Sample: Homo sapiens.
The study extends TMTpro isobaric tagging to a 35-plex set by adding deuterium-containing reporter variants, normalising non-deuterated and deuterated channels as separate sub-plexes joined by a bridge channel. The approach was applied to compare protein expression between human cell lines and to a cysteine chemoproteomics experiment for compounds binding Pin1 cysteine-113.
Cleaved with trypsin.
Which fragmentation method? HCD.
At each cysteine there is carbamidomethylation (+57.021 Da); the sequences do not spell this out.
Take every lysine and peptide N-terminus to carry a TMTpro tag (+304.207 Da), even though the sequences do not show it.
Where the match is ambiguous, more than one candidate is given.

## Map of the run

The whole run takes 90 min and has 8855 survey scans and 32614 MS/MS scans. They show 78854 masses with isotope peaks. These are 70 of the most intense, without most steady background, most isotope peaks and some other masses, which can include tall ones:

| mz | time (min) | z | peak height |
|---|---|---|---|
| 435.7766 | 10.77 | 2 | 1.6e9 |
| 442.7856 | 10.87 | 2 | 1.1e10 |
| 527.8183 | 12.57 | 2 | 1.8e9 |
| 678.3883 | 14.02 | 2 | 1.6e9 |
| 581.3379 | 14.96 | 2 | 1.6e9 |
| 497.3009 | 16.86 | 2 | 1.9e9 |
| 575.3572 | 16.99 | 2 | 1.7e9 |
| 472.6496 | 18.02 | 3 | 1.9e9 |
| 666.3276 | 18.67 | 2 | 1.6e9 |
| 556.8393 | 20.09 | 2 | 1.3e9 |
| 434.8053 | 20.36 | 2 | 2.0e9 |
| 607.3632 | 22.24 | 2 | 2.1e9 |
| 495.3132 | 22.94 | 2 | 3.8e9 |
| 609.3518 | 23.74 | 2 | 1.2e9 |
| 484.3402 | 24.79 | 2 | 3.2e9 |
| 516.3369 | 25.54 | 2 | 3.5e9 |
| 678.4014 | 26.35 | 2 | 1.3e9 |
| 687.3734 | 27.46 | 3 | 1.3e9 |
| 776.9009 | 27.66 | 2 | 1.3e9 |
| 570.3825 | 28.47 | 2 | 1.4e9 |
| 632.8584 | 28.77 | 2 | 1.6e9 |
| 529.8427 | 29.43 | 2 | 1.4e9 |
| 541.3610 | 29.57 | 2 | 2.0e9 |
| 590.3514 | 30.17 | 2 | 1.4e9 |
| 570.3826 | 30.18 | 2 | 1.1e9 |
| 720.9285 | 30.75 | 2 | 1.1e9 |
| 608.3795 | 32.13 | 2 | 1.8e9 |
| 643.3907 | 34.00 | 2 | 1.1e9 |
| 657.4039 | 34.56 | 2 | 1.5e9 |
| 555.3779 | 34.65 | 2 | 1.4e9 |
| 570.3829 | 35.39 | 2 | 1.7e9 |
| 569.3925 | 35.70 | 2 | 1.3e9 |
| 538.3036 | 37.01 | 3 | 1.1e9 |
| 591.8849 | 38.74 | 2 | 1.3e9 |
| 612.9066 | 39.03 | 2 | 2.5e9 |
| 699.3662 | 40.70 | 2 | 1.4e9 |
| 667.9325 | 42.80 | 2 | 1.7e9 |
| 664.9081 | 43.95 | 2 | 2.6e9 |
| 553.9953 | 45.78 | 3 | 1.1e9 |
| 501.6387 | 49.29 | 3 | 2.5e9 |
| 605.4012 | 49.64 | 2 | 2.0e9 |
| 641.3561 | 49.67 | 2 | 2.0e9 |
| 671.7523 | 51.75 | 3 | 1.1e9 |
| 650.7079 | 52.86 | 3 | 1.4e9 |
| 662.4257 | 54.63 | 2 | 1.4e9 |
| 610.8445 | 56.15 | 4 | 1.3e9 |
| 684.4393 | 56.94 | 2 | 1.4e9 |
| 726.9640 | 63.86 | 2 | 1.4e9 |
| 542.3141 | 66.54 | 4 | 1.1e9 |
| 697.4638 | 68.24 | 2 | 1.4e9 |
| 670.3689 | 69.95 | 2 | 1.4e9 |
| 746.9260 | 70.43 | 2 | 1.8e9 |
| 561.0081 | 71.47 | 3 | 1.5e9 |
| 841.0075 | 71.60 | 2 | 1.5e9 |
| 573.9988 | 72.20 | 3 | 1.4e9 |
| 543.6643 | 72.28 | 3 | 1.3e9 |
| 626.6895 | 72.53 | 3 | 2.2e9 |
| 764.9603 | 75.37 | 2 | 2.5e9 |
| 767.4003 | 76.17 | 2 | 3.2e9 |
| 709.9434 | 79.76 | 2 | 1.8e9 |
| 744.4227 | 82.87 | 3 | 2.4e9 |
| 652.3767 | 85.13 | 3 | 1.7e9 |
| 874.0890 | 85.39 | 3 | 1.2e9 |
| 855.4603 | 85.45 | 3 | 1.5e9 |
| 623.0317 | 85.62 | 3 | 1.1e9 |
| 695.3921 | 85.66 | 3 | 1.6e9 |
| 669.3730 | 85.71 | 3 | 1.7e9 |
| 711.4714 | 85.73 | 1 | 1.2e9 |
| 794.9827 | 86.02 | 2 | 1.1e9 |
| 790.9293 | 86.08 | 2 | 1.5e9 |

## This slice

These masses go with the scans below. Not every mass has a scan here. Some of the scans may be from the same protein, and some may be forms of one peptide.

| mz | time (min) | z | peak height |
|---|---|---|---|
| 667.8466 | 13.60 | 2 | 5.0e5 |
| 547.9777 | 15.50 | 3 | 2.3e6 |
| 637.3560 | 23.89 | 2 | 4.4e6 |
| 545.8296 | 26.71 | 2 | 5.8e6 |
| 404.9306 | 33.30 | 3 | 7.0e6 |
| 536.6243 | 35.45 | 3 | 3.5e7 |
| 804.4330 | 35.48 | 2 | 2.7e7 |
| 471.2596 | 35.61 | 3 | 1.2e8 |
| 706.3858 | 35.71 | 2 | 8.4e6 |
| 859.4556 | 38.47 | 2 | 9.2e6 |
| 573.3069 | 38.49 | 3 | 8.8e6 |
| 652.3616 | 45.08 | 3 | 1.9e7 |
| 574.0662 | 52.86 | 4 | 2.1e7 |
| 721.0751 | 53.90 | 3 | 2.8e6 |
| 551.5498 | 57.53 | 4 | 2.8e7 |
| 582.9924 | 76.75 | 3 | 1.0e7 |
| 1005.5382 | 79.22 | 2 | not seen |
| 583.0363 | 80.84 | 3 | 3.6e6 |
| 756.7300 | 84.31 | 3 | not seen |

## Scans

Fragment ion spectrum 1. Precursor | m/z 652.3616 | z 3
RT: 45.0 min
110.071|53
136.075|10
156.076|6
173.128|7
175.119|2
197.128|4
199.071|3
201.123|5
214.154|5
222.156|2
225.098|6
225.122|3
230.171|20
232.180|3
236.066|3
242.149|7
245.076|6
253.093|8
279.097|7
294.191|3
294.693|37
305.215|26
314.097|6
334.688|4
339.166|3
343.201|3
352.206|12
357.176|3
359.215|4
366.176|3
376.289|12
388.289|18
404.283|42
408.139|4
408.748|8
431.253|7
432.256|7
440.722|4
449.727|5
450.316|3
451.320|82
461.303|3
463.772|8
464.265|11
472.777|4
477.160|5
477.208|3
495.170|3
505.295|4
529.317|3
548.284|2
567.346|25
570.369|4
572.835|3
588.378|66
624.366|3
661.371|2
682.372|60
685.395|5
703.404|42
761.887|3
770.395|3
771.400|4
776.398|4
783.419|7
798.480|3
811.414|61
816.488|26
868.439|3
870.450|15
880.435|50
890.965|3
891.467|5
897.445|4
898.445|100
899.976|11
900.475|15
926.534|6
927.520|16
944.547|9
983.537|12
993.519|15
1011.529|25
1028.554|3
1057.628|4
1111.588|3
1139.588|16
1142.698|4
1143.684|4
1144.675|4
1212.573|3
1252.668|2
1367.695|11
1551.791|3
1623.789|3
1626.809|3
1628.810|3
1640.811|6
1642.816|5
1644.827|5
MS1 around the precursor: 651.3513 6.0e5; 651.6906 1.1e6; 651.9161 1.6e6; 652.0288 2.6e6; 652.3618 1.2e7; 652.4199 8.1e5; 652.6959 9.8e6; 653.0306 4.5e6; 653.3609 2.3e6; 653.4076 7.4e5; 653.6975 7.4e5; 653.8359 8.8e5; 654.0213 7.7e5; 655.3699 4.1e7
Proposed peptide: VYDESIQLDHK 99%
From: Prolow-density lipoprotein receptor-related protein 1 (LRP1, Q07954)
What each peak is: 451.320 y1; 588.378 y2; 294.693 y2(2+); 703.404 y3; 352.206 y3(2+); 816.488 y4; 408.748 y4(2+); 944.547 y5; 472.777 y5(2+); 1057.628 y6; 529.317 y6(2+); 572.835 y7(2+); 1551.791 y10; 776.398 y10(2+); 404.283 b1; 567.346 b2; 682.372 b3; 811.414 b4; 898.445 b5; 1011.529 b6; 1139.588 b7; 1252.668 b8; 1367.695 b9; 570.369 y2-H2O; 685.395 y3-H2O; 343.201 y3-H2O(2+); 798.480 y4-H2O; 926.534 y5-H2O; 927.520 y5-NH3; 463.772 y5-H2O(2+); 464.265 y5-NH3(2+); 880.435 b5-H2O; 993.519 b6-H2O; 376.289 a1; 783.419 a4; 870.450 a5; 983.537 a6; 1111.588 a7; 173.128 internal-SI-CO; 201.123 internal-SI; 214.154 internal-IQ-CO; 225.098 internal-DH-CO; 242.149 internal-IQ; 245.076 internal-DE; 253.093 internal-DH; 279.097 internal-YD; 357.176 internal-QLD; 366.176 internal-LDH; 408.139 internal-YDE; 495.170 internal-YDES; 110.071 H immonium; 136.075 Y immonium; 305.215 tag ion

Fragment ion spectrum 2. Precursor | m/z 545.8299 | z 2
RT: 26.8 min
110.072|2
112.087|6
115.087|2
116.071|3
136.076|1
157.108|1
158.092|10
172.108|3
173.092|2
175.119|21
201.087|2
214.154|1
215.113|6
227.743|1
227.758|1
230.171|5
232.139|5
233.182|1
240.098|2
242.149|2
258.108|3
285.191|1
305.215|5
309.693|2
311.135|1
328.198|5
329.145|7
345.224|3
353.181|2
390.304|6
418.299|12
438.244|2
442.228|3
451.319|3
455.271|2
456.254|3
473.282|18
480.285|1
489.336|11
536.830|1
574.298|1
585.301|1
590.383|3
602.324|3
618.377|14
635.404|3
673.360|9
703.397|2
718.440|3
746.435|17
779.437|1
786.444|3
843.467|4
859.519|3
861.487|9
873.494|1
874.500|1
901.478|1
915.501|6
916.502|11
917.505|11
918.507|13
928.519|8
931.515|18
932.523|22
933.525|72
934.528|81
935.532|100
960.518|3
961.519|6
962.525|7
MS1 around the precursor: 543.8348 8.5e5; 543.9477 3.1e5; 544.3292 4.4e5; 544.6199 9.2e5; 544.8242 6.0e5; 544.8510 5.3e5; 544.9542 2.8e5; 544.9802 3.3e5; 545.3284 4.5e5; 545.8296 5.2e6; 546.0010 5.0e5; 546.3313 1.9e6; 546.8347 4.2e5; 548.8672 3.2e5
Proposed peptide: LAEQLGR 99%
From: Tetratricopeptide repeat protein 28 (TTC28, Q96AY4)
What each peak is: 175.119 y1; 232.139 y2; 345.224 y3; 473.282 y4; 602.324 y5; 673.360 y6; 418.299 b1; 489.336 b2; 618.377 b3; 746.435 b4; 859.519 b5; 157.108 y1-H2O; 158.092 y1-NH3; 215.113 y2-NH3; 328.198 y3-NH3; 455.271 y4-H2O; 456.254 y4-NH3; 585.301 y5-NH3; 390.304 a1; 590.383 a3; 718.440 a4; 311.135 internal-AEQ-H2O; 329.145 internal-AEQ; 442.228 internal-AEQL; 112.087 R-NH3 immonium; 305.215 tag ion

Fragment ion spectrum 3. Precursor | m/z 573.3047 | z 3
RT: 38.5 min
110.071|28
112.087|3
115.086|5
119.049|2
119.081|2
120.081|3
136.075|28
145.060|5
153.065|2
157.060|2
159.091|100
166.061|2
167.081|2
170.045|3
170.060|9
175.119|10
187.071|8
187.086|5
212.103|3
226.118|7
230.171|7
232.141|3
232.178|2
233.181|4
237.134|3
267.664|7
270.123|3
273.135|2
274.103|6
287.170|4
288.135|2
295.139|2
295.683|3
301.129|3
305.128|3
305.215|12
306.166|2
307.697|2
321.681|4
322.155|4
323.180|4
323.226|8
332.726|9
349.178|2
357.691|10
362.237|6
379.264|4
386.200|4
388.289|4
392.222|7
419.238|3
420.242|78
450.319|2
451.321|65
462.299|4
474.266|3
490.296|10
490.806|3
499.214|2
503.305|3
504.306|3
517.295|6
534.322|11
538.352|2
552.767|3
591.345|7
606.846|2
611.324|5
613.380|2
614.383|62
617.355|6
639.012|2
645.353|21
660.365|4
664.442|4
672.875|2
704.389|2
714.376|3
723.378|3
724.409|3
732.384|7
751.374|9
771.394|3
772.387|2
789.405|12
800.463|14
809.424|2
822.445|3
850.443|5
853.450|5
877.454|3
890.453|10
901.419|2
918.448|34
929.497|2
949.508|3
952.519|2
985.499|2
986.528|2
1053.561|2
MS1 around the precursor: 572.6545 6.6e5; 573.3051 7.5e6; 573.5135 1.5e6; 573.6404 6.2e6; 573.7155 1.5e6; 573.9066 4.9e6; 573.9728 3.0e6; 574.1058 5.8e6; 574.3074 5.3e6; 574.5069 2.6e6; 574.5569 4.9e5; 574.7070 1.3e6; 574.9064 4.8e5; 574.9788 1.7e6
Proposed peptide: DPQSGEWYK 99%
From: Ubiquitin carboxyl-terminal hydrolase 48 (USP48, Q86UV5)
What each peak is: 451.321 y1; 614.383 y2; 307.697 y2(2+); 800.463 y3; 929.497 y4; 986.528 y5; 420.242 b1; 517.295 b2; 645.353 b3; 732.384 b4; 789.405 b5; 918.448 b6; 392.222 y3-NH3(2+); 714.376 b4-H2O; 771.394 b5-H2O; 772.387 b5-NH3; 901.419 b6-NH3; 617.355 a3; 704.389 a4; 890.453 a6; 145.060 internal-SG; 187.071 internal-GE; 226.118 internal-PQ; 274.103 internal-SGE; 499.214 internal-PQSGE; 136.075 Y immonium; 159.091 W immonium; 305.215 tag ion

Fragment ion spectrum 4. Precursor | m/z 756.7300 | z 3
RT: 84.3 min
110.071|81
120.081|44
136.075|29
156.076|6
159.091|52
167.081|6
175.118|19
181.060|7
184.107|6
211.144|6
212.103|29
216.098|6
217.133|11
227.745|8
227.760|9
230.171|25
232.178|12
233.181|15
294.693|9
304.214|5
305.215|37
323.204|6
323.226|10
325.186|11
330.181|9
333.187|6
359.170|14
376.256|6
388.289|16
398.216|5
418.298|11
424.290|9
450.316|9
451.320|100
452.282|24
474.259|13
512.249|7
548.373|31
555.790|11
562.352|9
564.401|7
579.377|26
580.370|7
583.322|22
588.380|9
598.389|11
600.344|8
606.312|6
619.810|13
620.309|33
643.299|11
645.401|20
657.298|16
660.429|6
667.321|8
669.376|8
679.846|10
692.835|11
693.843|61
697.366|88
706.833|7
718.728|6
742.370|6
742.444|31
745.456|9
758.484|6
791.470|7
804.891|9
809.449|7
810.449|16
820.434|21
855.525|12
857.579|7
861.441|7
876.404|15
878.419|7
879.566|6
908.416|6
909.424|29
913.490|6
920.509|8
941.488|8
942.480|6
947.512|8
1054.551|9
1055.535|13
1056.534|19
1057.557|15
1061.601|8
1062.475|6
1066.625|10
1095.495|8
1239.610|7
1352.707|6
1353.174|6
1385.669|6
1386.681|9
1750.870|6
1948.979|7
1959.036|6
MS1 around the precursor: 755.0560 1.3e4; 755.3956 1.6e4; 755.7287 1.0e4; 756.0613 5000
Proposed peptide: FMNPFNM[Oxidation]PNLYQK 99%
From: Stress-induced-phosphoprotein 1 (STIP1, P31948)
What each peak is: 451.320 y1; 579.377 y2; 742.444 y3; 855.525 y4; 1066.625 y6; 452.282 b1; 583.322 b2; 697.366 b3; 941.488 b5; 1055.535 b6; 562.352 y2-NH3; 424.290 a1; 669.376 a3; 913.490 a5; 325.186 internal-PNL; 359.170 internal-NPF; 120.081 F immonium; 136.075 Y immonium; 305.215 tag ion

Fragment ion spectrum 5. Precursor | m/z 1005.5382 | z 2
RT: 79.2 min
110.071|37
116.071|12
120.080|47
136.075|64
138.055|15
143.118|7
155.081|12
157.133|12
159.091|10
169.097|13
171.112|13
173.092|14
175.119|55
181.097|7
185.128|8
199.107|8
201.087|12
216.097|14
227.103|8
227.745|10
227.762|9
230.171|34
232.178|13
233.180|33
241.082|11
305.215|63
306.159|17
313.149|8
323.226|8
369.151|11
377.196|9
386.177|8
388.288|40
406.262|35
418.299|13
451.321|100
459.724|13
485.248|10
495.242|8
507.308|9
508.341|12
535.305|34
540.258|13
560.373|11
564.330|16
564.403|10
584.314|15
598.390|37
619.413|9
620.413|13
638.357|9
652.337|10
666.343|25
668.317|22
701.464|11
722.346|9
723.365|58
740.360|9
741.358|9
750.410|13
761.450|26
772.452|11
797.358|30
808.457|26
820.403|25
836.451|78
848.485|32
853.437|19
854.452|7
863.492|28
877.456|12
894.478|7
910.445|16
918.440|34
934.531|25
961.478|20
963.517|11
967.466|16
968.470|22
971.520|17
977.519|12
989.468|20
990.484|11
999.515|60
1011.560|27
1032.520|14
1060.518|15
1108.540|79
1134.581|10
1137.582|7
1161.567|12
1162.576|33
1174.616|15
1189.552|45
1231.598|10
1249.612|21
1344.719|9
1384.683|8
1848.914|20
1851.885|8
Proposed peptide: TEMGLYYSYFK 90%
From: Protein C-mannosyl-transferase DPY19L1 (DPY19L1, Q2PZI1) (or a close relative)
What each peak is: 451.321 y1; 598.390 y2; 761.450 y3; 848.485 y4; 1174.616 y6; 1344.719 y8; 406.262 b1; 535.305 b2; 666.343 b3; 723.365 b4; 836.451 b5; 999.515 b6; 1162.576 b7; 1249.612 b8; 1231.598 b8-H2O; 507.308 a2; 638.357 a3; 808.457 a5; 971.520 a6; 1134.581 a7; 120.080 F immonium; 136.075 Y immonium; 305.215 tag ion

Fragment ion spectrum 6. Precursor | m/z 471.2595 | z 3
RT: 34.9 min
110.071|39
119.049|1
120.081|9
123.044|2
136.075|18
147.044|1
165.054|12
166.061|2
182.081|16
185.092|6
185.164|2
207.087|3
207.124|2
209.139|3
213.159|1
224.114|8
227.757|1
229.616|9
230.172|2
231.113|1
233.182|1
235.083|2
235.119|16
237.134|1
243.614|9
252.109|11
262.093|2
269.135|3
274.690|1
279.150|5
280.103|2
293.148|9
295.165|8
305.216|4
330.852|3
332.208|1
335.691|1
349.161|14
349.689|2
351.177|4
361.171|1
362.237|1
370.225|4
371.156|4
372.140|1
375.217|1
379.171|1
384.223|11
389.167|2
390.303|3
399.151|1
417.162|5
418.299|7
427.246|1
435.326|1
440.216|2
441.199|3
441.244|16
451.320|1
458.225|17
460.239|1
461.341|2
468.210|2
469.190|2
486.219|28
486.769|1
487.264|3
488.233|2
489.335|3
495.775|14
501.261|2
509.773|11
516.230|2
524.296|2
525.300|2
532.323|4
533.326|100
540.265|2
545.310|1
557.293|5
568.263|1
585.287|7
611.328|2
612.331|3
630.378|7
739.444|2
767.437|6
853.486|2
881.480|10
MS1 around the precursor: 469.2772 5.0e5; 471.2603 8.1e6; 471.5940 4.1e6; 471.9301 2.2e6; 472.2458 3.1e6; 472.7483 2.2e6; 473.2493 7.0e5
Proposed peptide: LDPHNHVLY 99%
From: Stress-induced-phosphoprotein 1 (STIP1, P31948)
What each peak is: 182.081 y1; 295.165 y2; 418.299 b1; 533.326 b2; 630.378 b3; 767.437 b4; 384.223 b4(2+); 881.480 b5; 441.244 b5(2+); 509.773 b6(2+); 375.217 b4-H2O(2+); 501.261 b6-NH3(2+); 390.303 a1; 739.444 a4; 853.486 a5; 185.164 internal-VL-CO; 207.124 internal-PH-CO; 209.139 internal-HV-CO; 213.159 internal-VL; 224.114 internal-HN-CO; 235.119 internal-PH; 237.134 internal-HV; 252.109 internal-HN; 349.161 internal-PHN; 351.177 internal-NHV; 389.167 internal-HNH; 486.219 internal-PHNH; 488.233 internal-HNHV; 585.287 internal-PHNHV; 110.071 H immonium; 136.075 Y immonium; 305.216 tag ion

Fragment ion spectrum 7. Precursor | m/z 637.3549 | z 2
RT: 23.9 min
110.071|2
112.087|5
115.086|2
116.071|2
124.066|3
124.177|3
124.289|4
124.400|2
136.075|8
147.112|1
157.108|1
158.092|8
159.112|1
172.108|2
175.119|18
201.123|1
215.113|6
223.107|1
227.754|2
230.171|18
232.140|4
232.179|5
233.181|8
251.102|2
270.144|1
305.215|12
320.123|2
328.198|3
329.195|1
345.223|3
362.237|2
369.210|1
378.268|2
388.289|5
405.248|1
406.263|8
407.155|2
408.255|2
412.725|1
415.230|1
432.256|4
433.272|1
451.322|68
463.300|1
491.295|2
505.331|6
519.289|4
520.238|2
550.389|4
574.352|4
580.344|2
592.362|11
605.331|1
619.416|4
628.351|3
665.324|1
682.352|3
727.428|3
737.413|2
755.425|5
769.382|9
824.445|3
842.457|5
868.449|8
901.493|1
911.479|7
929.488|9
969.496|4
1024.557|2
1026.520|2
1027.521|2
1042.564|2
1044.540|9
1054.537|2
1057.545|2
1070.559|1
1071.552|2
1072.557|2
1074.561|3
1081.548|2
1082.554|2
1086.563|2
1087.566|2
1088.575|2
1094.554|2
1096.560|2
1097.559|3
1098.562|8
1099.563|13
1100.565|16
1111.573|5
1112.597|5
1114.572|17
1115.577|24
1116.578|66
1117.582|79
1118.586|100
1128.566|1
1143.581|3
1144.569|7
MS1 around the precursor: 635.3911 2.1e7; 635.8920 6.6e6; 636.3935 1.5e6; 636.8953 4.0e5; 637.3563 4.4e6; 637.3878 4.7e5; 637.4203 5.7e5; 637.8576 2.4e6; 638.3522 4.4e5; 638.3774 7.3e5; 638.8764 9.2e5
Proposed peptide: TVSYSSLGR 99%
From: Tetratricopeptide repeat protein 28 (TTC28, Q96AY4)
What each peak is: 175.119 y1; 232.140 y2; 345.223 y3; 432.256 y4; 519.289 y5; 682.352 y6; 769.382 y7; 868.449 y8; 406.263 b1; 505.331 b2; 592.362 b3; 755.425 b4; 842.457 b5; 929.488 b6; 1042.564 b7; 157.108 y1-H2O; 158.092 y1-NH3; 215.113 y2-NH3; 328.198 y3-NH3; 415.230 y4-NH3; 665.324 y6-NH3; 574.352 b3-H2O; 737.413 b4-H2O; 824.445 b5-H2O; 911.479 b6-H2O; 1024.557 b7-H2O; 378.268 a1; 727.428 a4; 901.493 a6; 628.351 p-H2O(2+); 112.087 R-NH3 immonium; 136.075 Y immonium; 305.215 tag ion

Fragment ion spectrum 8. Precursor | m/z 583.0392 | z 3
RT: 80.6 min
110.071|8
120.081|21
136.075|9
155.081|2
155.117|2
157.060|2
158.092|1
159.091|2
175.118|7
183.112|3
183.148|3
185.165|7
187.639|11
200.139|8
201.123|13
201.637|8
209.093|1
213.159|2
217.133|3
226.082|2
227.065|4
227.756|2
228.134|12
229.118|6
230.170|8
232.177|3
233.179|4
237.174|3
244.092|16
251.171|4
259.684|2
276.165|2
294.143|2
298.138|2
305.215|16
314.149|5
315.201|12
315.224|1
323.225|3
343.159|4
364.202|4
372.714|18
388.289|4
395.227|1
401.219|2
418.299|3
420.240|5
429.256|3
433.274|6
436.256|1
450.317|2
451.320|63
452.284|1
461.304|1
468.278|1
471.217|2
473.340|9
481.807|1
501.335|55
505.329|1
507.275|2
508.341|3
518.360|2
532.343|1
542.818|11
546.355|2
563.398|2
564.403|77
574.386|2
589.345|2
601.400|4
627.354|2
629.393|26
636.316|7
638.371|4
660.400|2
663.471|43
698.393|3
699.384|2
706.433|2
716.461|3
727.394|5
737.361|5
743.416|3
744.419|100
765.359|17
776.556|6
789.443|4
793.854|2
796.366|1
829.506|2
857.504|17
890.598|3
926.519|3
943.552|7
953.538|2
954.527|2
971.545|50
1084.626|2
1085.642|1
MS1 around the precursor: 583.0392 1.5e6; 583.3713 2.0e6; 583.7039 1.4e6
Proposed peptide: PVQDLNIVLK 99%
From: Pseudouridylate synthase RPUSD2 (RPUSD2, Q8IZ73)
What each peak is: 451.320 y1; 564.403 y2; 663.471 y3; 776.556 y4; 890.598 y5; 501.335 b2; 629.393 b3; 744.419 b4; 857.504 b5; 971.545 b6; 1084.626 b7; 727.394 b4-NH3; 953.538 b6-H2O; 954.527 b6-NH3; 473.340 a2; 601.400 a3; 829.506 a5; 943.552 a6; 185.165 internal-IV-CO; 200.139 internal-VQ-CO; 201.123 internal-DL-CO; 213.159 internal-IV; 228.134 internal-VQ; 229.118 internal-DL; 244.092 internal-QD; 343.159 internal-VQD; 471.217 internal-QDLN; 305.215 tag ion

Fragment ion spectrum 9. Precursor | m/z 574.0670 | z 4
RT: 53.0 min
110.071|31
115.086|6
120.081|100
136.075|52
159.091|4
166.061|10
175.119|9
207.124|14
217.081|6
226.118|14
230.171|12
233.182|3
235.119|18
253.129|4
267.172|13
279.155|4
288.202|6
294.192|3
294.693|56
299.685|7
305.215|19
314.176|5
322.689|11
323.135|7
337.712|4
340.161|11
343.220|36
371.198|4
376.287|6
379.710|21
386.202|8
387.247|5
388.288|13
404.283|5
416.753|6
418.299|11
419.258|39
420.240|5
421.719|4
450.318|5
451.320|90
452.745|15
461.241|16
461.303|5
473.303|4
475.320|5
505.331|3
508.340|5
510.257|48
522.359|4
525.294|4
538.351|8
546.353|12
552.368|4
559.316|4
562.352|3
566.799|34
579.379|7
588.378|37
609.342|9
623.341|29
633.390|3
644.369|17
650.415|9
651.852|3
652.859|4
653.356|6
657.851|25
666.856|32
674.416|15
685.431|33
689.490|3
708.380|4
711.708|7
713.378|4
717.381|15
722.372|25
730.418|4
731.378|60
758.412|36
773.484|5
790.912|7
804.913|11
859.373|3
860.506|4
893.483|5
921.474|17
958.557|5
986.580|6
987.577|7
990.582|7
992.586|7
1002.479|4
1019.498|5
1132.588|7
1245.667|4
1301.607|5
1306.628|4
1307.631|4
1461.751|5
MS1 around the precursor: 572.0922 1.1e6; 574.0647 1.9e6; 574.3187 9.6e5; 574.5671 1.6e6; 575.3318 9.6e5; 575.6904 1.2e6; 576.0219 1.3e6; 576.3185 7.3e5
Proposed peptide: DRVNDDLISEFPHK 99%
From: Disks large homolog 3 (DLG3, Q92796)
What each peak is: 451.320 y1; 588.378 y2; 294.693 y2(2+); 685.431 y3; 343.220 y3(2+); 416.753 y4(2+); 420.240 b1; 452.745 b5(2+); 1019.498 b6; 510.257 b6(2+); 1132.588 b7; 566.799 b7(2+); 1245.667 b8; 623.341 b8(2+); 666.856 b9(2+); 1461.751 b10; 731.378 b10(2+); 804.913 b11(2+); 559.316 b2-NH3; 1002.479 b6-NH3; 657.851 b9-H2O(2+); 722.372 b10-H2O(2+); 207.124 internal-PH-CO; 217.081 internal-SE; 235.119 internal-PH; 110.071 H immonium; 120.081 F immonium; 305.215 tag ion

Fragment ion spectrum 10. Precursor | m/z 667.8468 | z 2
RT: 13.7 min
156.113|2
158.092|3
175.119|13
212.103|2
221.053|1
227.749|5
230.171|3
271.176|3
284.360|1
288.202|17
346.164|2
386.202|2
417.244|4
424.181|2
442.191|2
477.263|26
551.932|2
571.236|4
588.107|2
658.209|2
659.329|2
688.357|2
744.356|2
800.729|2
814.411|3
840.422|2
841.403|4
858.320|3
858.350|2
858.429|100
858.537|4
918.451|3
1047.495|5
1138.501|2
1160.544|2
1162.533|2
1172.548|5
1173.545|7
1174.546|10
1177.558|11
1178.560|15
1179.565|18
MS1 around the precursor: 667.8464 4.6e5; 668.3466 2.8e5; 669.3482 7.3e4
Proposed peptide: GDPNTEEIR 98%
From: Alpha-taxilin (TXLNA, P40222)
What each peak is: 175.119 y1; 288.202 y2; 417.244 y3; 858.429 y7; 477.263 b2; 688.357 b4; 918.451 b6; 1047.495 b7; 158.092 y1-NH3; 271.176 y2-NH3; 744.356 y6-NH3; 840.422 y7-H2O; 841.403 y7-NH3; 659.329 p-NH3(2+); 212.103 internal-PN; 442.191 internal-PNTE; 571.236 internal-PNTEE

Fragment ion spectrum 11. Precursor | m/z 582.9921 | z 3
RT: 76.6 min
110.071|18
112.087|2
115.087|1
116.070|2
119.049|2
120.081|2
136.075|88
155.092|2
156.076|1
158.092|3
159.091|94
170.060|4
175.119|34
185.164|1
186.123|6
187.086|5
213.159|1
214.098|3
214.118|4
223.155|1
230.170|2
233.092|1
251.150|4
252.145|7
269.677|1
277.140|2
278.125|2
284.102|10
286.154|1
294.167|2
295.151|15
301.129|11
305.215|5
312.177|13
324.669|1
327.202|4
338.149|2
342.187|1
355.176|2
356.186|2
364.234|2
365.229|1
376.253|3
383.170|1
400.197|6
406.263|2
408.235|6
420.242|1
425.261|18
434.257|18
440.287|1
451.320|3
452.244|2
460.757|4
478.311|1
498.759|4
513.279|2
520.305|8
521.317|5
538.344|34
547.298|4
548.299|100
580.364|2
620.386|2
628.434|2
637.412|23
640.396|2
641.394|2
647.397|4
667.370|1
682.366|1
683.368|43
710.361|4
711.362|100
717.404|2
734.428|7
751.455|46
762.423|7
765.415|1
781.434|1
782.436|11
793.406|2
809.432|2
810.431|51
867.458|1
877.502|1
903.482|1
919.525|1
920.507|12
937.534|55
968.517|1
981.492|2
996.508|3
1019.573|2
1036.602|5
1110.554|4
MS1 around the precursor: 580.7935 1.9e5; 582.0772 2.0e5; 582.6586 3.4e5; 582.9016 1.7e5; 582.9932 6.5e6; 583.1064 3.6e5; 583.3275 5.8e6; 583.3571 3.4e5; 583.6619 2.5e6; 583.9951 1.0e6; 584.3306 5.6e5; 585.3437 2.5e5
Proposed peptide: ENYVWNVLLHR 99%
From: Golgi-specific brefeldin A-resistance guanine nucleotide exchange factor 1 (GBF1, Q92538)
What each peak is: 175.119 y1; 312.177 y2; 425.261 y3; 538.344 y4; 269.677 y4(2+); 637.412 y5; 751.455 y6; 937.534 y7; 1036.602 y8; 434.257 b1; 548.299 b2; 711.362 b3; 810.431 b4; 996.508 b5; 1110.554 b6; 158.092 y1-NH3; 294.167 y2-H2O; 295.151 y2-NH3; 408.235 y3-NH3; 521.317 y4-NH3; 620.386 y5-NH3; 734.428 y6-NH3; 920.507 y7-NH3; 460.757 y7-NH3(2+); 1019.573 y8-NH3; 793.406 b4-NH3; 406.263 a1; 520.305 a2; 683.368 a3; 782.436 a4; 968.517 a5; 185.164 internal-VL-CO; 186.123 internal-NV-CO; 213.159 internal-VL; 214.118 internal-NV; 223.155 internal-LH-CO; 251.150 internal-LH; 286.154 internal-VW; 301.129 internal-WN; 327.202 internal-NVL; 364.234 internal-LLH; 400.197 internal-VWN; 440.287 internal-NVLL; 513.279 internal-WNVL; 110.071 H immonium; 112.087 R-NH3 immonium; 136.075 Y immonium; 159.091 W immonium; 305.215 tag ion

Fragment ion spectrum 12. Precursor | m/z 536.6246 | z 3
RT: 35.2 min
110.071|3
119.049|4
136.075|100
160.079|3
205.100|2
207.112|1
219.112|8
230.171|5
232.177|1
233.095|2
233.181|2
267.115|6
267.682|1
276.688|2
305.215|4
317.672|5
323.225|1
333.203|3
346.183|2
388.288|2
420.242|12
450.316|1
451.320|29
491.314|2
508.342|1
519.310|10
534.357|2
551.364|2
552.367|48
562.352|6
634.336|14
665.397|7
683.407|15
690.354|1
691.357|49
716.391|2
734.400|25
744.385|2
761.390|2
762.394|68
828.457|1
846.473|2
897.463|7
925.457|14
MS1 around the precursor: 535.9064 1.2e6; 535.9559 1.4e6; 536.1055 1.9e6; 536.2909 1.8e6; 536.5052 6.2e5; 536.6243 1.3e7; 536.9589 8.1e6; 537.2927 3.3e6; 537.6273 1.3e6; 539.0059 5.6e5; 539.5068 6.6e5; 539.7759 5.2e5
Proposed peptide: DVDGAYMTK 99%
From: Keratin, type II cytoskeletal 1 (KRT1, P04264) (or a close relative), a common contaminant
What each peak is: 451.320 y1; 552.367 y2; 276.688 y2(2+); 683.407 y3; 846.473 y4; 420.242 b1; 519.310 b2; 634.336 b3; 691.357 b4; 762.394 b5; 925.457 b6; 534.357 y2-H2O; 267.682 y2-H2O(2+); 665.397 y3-H2O; 333.203 y3-H2O(2+); 828.457 y4-H2O; 744.385 b5-H2O; 491.314 a2; 734.400 a5; 897.463 a6; 205.100 internal-MT-CO; 233.095 internal-MT; 136.075 Y immonium; 305.215 tag ion

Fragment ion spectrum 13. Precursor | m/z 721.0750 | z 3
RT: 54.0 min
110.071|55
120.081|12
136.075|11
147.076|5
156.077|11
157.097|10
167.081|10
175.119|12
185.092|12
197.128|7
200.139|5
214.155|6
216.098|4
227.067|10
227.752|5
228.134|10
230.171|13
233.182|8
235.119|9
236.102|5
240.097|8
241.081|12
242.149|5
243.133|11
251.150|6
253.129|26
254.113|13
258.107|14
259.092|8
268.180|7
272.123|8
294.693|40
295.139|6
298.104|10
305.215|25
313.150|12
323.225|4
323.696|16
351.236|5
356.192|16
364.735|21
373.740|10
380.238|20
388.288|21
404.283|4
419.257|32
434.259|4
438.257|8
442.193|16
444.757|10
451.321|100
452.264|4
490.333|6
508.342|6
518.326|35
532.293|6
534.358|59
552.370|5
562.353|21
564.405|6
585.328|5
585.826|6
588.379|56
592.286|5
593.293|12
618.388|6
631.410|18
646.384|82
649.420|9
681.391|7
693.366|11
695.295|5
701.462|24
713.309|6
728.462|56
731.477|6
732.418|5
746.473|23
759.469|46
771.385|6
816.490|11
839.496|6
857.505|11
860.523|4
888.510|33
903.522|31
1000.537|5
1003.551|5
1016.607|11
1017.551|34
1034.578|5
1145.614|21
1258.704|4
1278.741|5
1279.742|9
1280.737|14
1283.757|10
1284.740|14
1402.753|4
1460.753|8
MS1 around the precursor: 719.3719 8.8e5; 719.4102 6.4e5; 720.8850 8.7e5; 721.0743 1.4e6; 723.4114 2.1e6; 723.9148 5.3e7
Proposed peptide: NVQLEEQISDLHK 99%
From: TNF receptor-associated factor 5 (TRAF5, O00463)
What each peak is: 451.321 y1; 588.379 y2; 294.693 y2(2+); 701.462 y3; 351.236 y3(2+); 816.490 y4; 903.522 y5; 452.264 y5(2+); 1016.607 y6; 1402.753 y9; 419.257 b1; 518.326 b2; 646.384 b3; 759.469 b4; 888.510 b5; 1017.551 b6; 1145.614 b7; 1258.704 b8; 1460.753 b10; 693.366 y9-NH3(2+); 490.333 a2; 618.388 a3; 731.477 a4; 200.139 internal-VQ-CO; 214.155 internal-QL-CO; 228.134 internal-VQ; 240.097 internal-EQ-H2O; 241.081 internal-EE-H2O; 242.149 internal-QL; 243.133 internal-LE; 251.150 internal-LH; 258.107 internal-EQ; 259.092 internal-EE; 110.071 H immonium; 305.215 tag ion

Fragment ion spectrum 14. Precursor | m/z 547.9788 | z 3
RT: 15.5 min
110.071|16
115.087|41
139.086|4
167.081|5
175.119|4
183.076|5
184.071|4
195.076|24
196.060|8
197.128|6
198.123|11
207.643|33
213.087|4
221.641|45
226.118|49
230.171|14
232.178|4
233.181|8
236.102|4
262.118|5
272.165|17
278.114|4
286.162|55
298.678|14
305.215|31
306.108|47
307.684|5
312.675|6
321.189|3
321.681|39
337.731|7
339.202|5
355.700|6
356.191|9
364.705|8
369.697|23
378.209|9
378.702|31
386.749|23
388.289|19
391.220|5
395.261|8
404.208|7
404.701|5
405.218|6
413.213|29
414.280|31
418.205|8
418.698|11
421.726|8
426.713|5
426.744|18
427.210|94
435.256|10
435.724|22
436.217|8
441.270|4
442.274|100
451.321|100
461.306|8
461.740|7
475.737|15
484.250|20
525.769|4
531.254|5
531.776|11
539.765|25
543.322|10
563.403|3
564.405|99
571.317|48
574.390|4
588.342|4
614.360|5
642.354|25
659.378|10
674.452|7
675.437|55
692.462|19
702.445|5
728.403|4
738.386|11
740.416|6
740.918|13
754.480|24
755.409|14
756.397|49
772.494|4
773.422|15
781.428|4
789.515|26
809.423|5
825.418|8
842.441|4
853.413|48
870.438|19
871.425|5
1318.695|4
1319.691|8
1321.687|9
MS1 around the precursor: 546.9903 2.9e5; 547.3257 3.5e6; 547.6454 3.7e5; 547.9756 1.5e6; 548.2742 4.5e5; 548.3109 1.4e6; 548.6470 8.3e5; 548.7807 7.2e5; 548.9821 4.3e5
Proposed peptide: HEANN[Ammonia-loss]PQLK 75%; else something unlisted 25%
From: Stress-induced-phosphoprotein 1 (STIP1, P31948), if the peptide is right
What each peak is: 451.321 y1; 564.405 y2; 692.462 y3; 789.515 y4; 395.261 y4(2+); 442.274 b1; 221.641 b1(2+); 571.317 b2; 286.162 b2(2+); 642.354 b3; 321.681 b3(2+); 756.397 b4; 378.702 b4(2+); 853.413 b5; 427.210 b5(2+); 475.737 b6(2+); 539.765 b7(2+); 674.452 y3-H2O; 675.437 y3-NH3; 772.494 y4-NH3; 386.749 y4-NH3(2+); 435.256 y5-NH3(2+); 312.675 b3-H2O(2+); 738.386 b4-H2O; 369.697 b4-H2O(2+); 418.205 b5-H2O(2+); 418.698 b5-NH3(2+); 531.254 b7-NH3(2+); 414.280 a1; 543.322 a2; 614.360 a3; 728.403 a4; 825.418 a5; 167.081 internal-N[Ammonia-loss]P-CO; 195.076 internal-N[Ammonia-loss]P; 198.123 internal-PQ-CO; 226.118 internal-PQ; 339.202 internal-PQL; 436.217 internal-N[Ammonia-loss]PQL; 110.071 H immonium; 305.215 tag ion

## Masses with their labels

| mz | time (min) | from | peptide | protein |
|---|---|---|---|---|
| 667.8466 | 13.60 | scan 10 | GDPNTEEIR | TXLNA |
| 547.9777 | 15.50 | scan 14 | HEANN[Ammonia-loss]PQLK (uncertain) | STIP1, if the peptide is right |
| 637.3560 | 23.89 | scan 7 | TVSYSSLGR | TTC28 |
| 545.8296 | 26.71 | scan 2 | LAEQLGR | TTC28 |
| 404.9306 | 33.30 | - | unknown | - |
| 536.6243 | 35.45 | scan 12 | DVDGAYMTK | KRT1 (or a close relative), a contaminant |
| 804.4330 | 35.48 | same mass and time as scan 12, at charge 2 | DVDGAYMTK | KRT1 (or a close relative), a contaminant |
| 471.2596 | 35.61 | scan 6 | LDPHNHVLY | STIP1 |
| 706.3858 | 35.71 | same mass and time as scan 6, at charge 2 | LDPHNHVLY | STIP1 |
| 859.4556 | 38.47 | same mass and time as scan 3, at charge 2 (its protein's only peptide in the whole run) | DPQSGEWYK | USP48 (rests on one peptide) |
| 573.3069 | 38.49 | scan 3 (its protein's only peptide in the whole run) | DPQSGEWYK | USP48 (rests on one peptide) |
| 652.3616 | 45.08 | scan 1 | VYDESIQLDHK | LRP1 |
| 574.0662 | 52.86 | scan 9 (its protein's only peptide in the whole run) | DRVNDDLISEFPHK | DLG3 (rests on one peptide) |
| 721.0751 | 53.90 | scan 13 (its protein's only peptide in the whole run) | NVQLEEQISDLHK | TRAF5 (rests on one peptide) |
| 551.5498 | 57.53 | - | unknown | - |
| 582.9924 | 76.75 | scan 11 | ENYVWNVLLHR | GBF1 |
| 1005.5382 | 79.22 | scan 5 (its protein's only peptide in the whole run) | TEMGLYYSYFK | DPY19L1 (or a close relative) (rests on one peptide) |
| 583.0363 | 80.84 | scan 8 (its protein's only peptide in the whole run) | PVQDLNIVLK | RPUSD2 (rests on one peptide) |
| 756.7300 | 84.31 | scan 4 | FMNPFNM[Oxidation]PNLYQK | STIP1 |

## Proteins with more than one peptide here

- Scans 2 and 7: 2 peptides of Tetratricopeptide repeat protein 28 (TTC28, Q96AY4). These scans cover residues 1077-1085 and 1106-1112 of its 2481 residues.
- Scans 4 and 6: 2 peptides of Stress-induced-phosphoprotein 1 (STIP1, P31948). These scans cover residues 33-41 and 124-136 of its 543 residues. Scan 14 may belong here too.